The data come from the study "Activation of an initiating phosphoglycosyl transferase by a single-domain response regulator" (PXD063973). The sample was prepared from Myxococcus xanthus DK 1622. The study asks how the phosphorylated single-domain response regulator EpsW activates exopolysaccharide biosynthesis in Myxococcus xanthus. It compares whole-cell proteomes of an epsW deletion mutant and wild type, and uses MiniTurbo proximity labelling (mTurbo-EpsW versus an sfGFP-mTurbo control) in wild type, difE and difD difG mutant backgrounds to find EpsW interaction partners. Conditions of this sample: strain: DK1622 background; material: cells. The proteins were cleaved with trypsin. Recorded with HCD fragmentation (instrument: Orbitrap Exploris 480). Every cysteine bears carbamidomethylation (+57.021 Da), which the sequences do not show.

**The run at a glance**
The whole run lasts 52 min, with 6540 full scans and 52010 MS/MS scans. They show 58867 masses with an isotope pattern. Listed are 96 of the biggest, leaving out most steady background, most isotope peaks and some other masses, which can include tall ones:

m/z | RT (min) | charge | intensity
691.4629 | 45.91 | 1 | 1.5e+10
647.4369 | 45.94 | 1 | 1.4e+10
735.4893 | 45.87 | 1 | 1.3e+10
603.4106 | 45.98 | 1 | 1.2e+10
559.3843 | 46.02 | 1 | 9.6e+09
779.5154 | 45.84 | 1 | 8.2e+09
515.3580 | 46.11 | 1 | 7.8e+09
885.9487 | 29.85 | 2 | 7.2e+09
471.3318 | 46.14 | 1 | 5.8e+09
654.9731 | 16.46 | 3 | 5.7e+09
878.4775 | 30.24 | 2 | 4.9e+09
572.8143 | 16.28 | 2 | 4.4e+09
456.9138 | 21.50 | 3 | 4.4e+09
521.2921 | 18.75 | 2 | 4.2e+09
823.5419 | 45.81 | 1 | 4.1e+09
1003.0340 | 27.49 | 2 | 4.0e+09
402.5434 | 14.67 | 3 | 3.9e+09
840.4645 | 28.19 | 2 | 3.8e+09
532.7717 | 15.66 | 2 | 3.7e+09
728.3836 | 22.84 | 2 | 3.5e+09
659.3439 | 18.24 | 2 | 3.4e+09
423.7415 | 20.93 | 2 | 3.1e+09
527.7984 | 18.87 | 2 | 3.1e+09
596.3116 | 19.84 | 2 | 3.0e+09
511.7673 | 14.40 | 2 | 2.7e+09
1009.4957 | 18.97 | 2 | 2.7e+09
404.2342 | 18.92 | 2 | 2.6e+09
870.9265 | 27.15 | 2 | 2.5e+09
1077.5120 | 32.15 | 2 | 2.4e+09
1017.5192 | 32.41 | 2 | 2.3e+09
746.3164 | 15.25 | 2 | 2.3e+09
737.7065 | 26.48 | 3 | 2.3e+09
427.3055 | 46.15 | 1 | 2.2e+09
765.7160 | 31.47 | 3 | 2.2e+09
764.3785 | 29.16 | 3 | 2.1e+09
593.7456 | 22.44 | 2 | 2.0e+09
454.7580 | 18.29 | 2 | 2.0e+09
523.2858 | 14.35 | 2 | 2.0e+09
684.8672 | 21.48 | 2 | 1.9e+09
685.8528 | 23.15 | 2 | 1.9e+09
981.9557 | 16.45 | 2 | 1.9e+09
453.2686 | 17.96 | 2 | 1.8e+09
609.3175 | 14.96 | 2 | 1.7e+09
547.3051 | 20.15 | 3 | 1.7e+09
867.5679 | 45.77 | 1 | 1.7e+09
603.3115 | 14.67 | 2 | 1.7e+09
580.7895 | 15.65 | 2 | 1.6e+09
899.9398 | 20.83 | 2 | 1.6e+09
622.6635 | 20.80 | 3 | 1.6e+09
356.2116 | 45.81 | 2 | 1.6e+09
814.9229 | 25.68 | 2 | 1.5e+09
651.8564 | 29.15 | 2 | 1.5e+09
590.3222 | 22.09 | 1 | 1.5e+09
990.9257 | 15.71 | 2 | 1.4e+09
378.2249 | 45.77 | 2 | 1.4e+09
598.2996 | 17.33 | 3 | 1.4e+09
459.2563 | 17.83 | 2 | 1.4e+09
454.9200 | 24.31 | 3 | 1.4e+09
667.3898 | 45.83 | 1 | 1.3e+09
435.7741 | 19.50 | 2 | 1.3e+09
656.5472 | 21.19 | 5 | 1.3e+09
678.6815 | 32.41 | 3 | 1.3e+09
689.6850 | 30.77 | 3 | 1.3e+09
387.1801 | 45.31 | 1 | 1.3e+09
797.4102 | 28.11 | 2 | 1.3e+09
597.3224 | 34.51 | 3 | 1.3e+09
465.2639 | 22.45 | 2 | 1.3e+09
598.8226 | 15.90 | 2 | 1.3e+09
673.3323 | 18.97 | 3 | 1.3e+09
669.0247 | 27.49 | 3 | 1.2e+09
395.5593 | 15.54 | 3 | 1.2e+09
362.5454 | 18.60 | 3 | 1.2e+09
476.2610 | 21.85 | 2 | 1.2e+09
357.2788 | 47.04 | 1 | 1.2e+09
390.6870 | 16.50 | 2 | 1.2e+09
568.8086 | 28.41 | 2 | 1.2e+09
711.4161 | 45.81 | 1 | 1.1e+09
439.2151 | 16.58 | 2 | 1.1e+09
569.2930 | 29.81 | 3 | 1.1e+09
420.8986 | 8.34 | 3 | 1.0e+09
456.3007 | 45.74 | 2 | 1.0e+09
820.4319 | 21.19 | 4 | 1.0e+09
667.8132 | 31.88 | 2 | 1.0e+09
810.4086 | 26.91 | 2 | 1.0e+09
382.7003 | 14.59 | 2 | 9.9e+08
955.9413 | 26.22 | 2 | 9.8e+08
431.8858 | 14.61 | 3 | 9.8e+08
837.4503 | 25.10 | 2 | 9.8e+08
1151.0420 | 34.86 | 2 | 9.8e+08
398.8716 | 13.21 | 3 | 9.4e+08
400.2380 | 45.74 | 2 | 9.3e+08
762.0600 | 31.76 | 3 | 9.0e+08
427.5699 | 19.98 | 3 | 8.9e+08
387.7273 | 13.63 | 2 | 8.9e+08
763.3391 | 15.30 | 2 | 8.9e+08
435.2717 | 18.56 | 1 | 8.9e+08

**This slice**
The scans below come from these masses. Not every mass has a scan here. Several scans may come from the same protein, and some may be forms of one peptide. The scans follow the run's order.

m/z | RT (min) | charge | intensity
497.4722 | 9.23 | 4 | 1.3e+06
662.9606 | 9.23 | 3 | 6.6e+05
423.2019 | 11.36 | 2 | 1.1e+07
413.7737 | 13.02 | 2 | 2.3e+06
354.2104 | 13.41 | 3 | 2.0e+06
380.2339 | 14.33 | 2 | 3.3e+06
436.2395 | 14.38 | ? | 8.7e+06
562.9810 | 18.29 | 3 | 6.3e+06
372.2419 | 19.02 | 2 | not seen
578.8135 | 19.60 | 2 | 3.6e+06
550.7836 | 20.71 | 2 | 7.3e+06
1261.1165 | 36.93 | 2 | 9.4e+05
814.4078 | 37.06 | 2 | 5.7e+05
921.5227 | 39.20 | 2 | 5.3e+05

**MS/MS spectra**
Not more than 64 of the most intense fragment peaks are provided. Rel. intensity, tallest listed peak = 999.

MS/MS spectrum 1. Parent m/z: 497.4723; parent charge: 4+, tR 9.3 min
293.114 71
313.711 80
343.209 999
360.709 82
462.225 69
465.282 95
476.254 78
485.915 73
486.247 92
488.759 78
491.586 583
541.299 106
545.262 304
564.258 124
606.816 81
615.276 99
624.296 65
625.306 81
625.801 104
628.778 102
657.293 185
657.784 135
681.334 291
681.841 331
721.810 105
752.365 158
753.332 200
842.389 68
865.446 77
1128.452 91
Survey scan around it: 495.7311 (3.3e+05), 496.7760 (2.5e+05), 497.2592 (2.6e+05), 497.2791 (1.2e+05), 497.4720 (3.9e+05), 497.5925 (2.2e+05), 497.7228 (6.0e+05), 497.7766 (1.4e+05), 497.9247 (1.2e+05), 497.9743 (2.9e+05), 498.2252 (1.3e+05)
Proposed sequence: GKDGYKYEGEEGESDPAR
Certainty: probable
Other possibilities: n/a
Peaks accounted for: y3 = 343.209 | y5 = 545.262 | b10^2 = 564.258 | b11^2 = 628.778 | b12^2 = 657.293 | b13^2 = 721.810 | b8-18^2 = 462.225

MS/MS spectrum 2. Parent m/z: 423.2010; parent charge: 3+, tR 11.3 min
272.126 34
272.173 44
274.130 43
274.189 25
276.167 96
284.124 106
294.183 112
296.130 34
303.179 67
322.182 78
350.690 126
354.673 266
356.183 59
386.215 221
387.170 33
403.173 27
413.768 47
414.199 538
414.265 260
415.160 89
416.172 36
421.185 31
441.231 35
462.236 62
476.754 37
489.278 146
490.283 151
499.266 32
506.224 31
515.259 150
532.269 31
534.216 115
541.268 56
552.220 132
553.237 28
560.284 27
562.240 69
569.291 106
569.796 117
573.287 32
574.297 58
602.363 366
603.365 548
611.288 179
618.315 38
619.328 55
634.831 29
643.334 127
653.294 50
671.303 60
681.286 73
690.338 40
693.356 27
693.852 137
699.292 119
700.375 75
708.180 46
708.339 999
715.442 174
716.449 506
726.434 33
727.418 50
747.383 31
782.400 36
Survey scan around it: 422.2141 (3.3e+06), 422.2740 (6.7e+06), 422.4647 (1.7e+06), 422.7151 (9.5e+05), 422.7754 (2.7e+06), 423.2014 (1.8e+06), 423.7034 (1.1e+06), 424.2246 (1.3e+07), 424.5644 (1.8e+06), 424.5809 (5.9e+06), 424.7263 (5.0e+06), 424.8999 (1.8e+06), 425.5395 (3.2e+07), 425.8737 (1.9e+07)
Proposed sequence: no confident match
Seems to contain ions of: HPGEMFK (2+, m/z 423.20): y2 = 294.183 | b4 = 421.185 | b5 = 552.220 | y5 = 611.288 | b6 = 699.292 | y6 = 708.339

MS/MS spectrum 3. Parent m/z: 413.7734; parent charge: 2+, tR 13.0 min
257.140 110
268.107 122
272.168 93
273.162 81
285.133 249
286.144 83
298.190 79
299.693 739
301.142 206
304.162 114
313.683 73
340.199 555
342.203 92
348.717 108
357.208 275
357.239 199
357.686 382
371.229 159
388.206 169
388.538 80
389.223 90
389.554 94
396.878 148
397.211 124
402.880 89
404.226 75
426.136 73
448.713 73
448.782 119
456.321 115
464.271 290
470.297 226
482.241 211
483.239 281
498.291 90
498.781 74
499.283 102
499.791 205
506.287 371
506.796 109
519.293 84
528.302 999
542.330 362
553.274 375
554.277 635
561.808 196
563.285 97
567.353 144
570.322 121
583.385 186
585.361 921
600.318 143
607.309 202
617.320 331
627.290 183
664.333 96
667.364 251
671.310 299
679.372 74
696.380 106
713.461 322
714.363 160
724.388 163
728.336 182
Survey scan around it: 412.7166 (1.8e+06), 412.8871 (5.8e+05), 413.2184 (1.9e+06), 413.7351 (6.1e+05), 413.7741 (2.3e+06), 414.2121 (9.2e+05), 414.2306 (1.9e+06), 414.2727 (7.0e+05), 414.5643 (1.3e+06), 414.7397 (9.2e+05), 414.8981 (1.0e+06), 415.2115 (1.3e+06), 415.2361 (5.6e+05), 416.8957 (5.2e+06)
Proposed sequence: LKEVIPK
Certainty: probable
Other possibilities: n/a
Peaks accounted for: y4 = 456.321 | y5 = 585.361 | y6 = 713.461 | y6^2 = 357.239 | b3 = 371.229 | b4 = 470.297 | b5 = 583.385 | y5-18 = 567.353 | y6-17^2 = 348.717

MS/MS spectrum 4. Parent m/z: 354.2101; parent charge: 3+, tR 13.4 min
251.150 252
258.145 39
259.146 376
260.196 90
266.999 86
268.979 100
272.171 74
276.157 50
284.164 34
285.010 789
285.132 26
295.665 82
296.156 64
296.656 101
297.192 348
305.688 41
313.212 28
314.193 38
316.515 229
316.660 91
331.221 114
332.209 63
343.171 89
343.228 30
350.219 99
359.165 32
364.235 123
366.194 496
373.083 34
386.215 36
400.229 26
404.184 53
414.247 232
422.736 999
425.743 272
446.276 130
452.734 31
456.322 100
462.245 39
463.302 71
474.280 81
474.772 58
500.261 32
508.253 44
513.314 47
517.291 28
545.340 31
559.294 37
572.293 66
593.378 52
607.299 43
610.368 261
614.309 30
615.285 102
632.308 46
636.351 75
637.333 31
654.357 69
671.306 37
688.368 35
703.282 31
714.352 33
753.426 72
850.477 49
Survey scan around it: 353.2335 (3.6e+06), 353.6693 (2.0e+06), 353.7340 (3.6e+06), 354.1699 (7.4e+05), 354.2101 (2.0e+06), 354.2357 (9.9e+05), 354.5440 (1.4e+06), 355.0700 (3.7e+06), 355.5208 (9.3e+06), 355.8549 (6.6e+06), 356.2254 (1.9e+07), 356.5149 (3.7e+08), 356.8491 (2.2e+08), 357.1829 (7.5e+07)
Proposed sequence: LPPVQHIEK
Certainty: probable
Other possibilities: n/a
Peaks accounted for: y2 = 276.157 | y5 = 654.357 | y6 = 753.426 | y7 = 850.477 | y7^2 = 425.743 | y7^3 = 284.164 | y8^3 = 316.515 | y2-18 = 258.145 | y5-18 = 636.351 | y5-17 = 637.333

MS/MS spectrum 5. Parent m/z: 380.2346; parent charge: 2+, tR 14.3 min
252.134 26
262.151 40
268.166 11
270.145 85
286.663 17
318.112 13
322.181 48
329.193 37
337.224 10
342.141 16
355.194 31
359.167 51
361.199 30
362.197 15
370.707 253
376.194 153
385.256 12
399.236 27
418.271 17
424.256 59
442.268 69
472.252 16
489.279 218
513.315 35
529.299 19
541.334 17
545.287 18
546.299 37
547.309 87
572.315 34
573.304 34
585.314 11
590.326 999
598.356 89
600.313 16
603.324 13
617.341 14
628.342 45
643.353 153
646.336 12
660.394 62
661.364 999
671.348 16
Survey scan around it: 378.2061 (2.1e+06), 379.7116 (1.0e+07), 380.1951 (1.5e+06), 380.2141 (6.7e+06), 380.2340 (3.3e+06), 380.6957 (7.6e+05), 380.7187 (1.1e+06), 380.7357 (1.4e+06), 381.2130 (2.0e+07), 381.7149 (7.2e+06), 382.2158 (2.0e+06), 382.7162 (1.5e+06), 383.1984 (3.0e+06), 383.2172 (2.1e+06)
Proposed sequence: VLEGTLK
Certainty: probable
Other possibilities: n/a
Peaks accounted for: y4 = 418.271 | y5 = 547.309 | y6 = 660.394 | y5-18 = 529.299 | y6-17 = 643.353 | y6-17^2 = 322.181
Likely interfering peptide: MDALPGR (2+, m/z 380.19): b3 = 318.112 | y3 = 329.193 | y5 = 513.315 | y6 = 628.342

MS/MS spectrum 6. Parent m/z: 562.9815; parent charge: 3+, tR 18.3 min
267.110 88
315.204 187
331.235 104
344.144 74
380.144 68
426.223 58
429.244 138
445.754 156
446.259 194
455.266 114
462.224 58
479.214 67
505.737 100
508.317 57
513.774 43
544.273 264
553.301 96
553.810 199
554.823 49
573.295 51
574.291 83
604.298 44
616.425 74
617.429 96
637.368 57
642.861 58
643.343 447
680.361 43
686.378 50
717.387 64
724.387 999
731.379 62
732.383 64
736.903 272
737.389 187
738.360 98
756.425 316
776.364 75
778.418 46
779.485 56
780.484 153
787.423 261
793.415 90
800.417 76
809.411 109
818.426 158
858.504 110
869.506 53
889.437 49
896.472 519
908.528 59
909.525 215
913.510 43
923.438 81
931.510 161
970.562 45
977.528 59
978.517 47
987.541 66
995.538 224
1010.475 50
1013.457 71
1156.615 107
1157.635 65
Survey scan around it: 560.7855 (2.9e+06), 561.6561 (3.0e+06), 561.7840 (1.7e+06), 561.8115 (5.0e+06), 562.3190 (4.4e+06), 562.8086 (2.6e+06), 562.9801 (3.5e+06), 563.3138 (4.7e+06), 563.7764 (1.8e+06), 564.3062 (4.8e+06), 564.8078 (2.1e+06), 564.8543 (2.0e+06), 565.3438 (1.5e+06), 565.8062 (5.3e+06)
Proposed sequence: ITTSKGETLLVDNPAK
Certainty: confident
Other possibilities: n/a
Peaks accounted for: y3 = 315.204 | y4 = 429.244 | y5 = 544.273 | y6 = 643.343 | y7 = 756.425 | y8 = 869.506 | y9 = 970.562 | y11 = 1156.615 | y12^2 = 642.861 | y13^2 = 686.378 | y14^2 = 736.903 | y15^2 = 787.423 | b7 = 717.387 | b8 = 818.426 | b9 = 931.510 | y15-18^2 = 778.418 | b8-18 = 800.417 | b9-18 = 913.510
Likely interfering peptide: KVSSYIDLAK (2+, m/z 562.32): y3 = 331.235 | y4 = 446.259 | b7 = 793.415 | y8 = 896.472 | b9 = 977.528 | y9 = 995.538

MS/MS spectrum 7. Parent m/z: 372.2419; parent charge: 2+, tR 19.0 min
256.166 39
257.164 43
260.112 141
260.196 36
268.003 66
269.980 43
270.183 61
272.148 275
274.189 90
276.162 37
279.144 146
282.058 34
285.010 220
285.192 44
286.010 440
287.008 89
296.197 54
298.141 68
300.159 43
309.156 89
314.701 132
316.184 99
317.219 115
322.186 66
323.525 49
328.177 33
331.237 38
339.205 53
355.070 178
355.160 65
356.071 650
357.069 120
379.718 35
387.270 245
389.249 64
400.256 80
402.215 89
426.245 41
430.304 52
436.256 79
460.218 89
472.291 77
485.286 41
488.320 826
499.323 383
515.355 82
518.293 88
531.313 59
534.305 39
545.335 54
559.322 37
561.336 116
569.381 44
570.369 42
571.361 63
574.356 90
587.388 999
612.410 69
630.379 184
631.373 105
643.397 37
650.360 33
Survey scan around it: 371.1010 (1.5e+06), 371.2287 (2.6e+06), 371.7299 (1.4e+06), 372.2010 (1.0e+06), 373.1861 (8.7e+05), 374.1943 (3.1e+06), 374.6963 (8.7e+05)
Proposed sequence: GVVTLVR
Certainty: probable
Other possibilities: n/a
Peaks accounted for: y2 = 274.189 | y3 = 387.270 | y4 = 488.320 | y5 = 587.388 | b3 = 256.166 | y2-17 = 257.164 | y5-18 = 569.381 | y5-18^2 = 285.192 | b4-18 = 339.205

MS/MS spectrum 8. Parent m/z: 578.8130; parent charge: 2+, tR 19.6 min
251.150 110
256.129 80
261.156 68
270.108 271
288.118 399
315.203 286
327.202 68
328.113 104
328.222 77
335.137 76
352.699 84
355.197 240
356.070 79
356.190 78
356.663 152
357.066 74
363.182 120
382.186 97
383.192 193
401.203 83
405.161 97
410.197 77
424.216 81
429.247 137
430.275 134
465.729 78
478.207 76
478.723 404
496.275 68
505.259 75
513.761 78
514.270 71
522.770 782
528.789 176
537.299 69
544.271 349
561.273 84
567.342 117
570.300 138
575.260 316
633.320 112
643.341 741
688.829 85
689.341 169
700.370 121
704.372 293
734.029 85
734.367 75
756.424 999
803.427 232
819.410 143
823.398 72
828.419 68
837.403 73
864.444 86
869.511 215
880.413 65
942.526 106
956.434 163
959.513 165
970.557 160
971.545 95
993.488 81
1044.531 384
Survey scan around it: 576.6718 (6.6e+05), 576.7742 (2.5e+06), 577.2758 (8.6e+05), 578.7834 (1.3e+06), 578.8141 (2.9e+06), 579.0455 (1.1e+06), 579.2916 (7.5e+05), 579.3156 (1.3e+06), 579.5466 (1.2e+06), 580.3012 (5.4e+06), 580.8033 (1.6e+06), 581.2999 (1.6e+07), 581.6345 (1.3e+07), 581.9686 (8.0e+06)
Against scan 6, this peptide measures about 530.31 Da lighter. The peaks in common include scan 6's y3, y4, y5, y6, y7, y8 and y9. Shifted by that mass: that scan's b8 to 288.118 (b3 here), b9 to 401.203 (b4 here).
Proposed sequence: GETLLVDNPAK
Certainty: confident
Other possibilities: n/a
Peaks accounted for: y3 = 315.203 | y4 = 429.247 | y5 = 544.271 | y6 = 643.341 | y7 = 756.424 | y8 = 869.511 | y9 = 970.557 | b3 = 288.118 | b4 = 401.203 | b3-18 = 270.108 | b4-18 = 383.192 | b5-18 = 496.275 | b10-17 = 993.488 | prec-17^2 = 570.300 | internal-TLL = 328.222

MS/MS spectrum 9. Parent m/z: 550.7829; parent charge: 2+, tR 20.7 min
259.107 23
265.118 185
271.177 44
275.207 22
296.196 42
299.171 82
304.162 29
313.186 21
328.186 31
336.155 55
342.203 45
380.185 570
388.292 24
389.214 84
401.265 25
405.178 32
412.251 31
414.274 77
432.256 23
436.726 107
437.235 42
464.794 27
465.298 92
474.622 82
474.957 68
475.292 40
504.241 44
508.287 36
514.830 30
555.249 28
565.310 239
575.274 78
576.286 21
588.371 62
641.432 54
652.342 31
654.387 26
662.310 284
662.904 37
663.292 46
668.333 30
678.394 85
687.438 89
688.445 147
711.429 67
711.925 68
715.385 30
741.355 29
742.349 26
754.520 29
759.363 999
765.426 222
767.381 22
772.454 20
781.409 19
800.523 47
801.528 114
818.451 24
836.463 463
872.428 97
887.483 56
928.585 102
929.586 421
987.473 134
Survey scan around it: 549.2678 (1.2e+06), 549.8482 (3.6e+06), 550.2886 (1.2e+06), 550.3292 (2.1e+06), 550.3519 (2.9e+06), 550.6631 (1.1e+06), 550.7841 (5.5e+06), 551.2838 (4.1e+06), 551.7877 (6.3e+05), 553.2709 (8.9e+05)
Proposed sequence: IDLPSADVDR
Certainty: confident
Other possibilities: n/a
Peaks accounted for: y3 = 389.214 | y4 = 504.241 | y5 = 575.274 | y6 = 662.310 | y7 = 759.363 | y7^2 = 380.185 | y8^2 = 436.726 | y9 = 987.473 | b3 = 342.203 | y7-18 = 741.355
Likely interfering peptide: AVGAIVAELKK (2+, m/z 549.85): y2 = 275.207 | b4 = 299.171 | y3 = 388.292 | y5 = 588.371 | y6 = 687.438 | y7 = 800.523 | y9 = 928.585

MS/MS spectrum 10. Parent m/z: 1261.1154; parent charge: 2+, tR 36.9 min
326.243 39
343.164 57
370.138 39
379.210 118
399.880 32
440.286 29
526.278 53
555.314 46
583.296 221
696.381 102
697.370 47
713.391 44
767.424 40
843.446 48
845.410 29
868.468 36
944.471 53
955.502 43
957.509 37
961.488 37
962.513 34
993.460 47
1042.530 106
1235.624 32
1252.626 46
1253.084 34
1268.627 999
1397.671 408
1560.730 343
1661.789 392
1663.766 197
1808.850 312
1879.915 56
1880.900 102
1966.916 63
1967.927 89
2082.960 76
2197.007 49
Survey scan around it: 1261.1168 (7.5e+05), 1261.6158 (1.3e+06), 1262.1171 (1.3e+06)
Proposed sequence: LVLNDSAFTYEPESSTALGFGFR
Certainty: confident
Other possibilities: n/a
Peaks accounted for: y3 = 379.210 | y4 = 526.278 | y5 = 583.296 | y6 = 696.381 | y7 = 767.424 | y8 = 868.468 | y9 = 955.502 | y10 = 1042.530 | y12 = 1268.627 | y13 = 1397.671 | y14 = 1560.730 | y15 = 1661.789 | y16 = 1808.850 | y18 = 1966.916 | b3 = 326.243 | b4 = 440.286 | b5 = 555.314 | b7 = 713.391 | b9 = 961.488 | b9-17 = 944.471 | internal-LND = 343.164 | y18 13C = 1967.927

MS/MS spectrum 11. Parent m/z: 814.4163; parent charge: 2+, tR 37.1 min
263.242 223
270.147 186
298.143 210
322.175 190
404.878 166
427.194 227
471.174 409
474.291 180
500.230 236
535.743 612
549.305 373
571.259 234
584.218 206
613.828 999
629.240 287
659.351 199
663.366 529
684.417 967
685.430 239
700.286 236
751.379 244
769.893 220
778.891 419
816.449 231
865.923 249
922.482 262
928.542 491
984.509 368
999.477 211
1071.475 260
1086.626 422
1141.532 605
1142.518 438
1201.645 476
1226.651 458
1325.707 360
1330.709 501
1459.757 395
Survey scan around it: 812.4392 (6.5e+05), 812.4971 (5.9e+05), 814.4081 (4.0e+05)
Proposed sequence: APEEDSALMPLLWR
Certainty: probable
Other possibilities: n/a
Peaks accounted for: y3 = 474.291 | y5 = 684.417 | y7 = 928.542 | y9 = 1086.626 | y10 = 1201.645 | y11 = 1330.709 | y12 = 1459.757 | y13^2 = 778.891 | b3 = 298.143 | b4 = 427.194 | b6 = 629.240 | b7 = 700.286 | y13-18^2 = 769.893 | a3 = 270.147 | internal-PEED = 471.174

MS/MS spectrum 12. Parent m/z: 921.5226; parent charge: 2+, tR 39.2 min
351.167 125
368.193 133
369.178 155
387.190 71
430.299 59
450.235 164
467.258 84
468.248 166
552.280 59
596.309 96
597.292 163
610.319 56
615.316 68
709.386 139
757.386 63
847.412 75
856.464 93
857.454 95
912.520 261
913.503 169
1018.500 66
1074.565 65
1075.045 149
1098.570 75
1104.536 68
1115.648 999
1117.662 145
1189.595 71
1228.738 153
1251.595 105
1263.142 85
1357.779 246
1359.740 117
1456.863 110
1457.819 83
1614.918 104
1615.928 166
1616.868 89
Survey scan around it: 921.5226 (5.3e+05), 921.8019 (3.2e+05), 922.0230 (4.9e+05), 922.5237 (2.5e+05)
Proposed sequence: QVGTVEIPQEAFLAVLK
Certainty: probable
Other possibilities: n/a
Peaks accounted for: y4 = 430.299 | y10 = 1115.648 | y11 = 1228.738 | y12 = 1357.779 | y13 = 1456.863 | y15 = 1614.918 | b4-18 = 368.193 | b4-17 = 369.178 | b5-18 = 467.258 | b5-17 = 468.248 | b6-18 = 596.309 | b6-17 = 597.292 | b7-18 = 709.386 | prec-18^2 = 912.520 | internal-GTVE = 387.190 | y15 13C = 1615.928

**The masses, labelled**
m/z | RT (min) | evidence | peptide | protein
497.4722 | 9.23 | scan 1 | GKDGYKYEGEEGESDPAR | menB
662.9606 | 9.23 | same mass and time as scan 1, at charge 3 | GKDGYKYEGEEGESDPAR | menB
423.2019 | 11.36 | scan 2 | unknown | -
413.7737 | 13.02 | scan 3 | LKEVIPK | lepA
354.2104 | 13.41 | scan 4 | LPPVQHIEK | lepA
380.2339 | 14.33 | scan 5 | VLEGTLK | lepA
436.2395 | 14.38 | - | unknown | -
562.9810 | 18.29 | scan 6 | ITTSKGETLLVDNPAK | lepA
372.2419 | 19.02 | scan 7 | GVVTLVR | lepA
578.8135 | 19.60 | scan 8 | GETLLVDNPAK | lepA
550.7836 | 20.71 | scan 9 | IDLPSADVDR | lepA
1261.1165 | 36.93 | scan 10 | LVLNDSAFTYEPESSTALGFGFR | lepA
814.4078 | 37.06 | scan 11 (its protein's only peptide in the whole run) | APEEDSALMPLLWR | Cation transporter/universal stress family protein (Q1DFN2) (rests on one peptide)
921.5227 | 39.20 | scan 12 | QVGTVEIPQEAFLAVLK | lepA

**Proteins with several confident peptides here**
- Scans 3, 4, 5, 6, 7, 8, 9, 10 and 12: 9 peptides of Elongation factor 4 (lepA, Q1D6M1). These scans cover residues 137-146, 209-222, 321-343, 378-402, 522-528 and 584-600 of its 603 residues.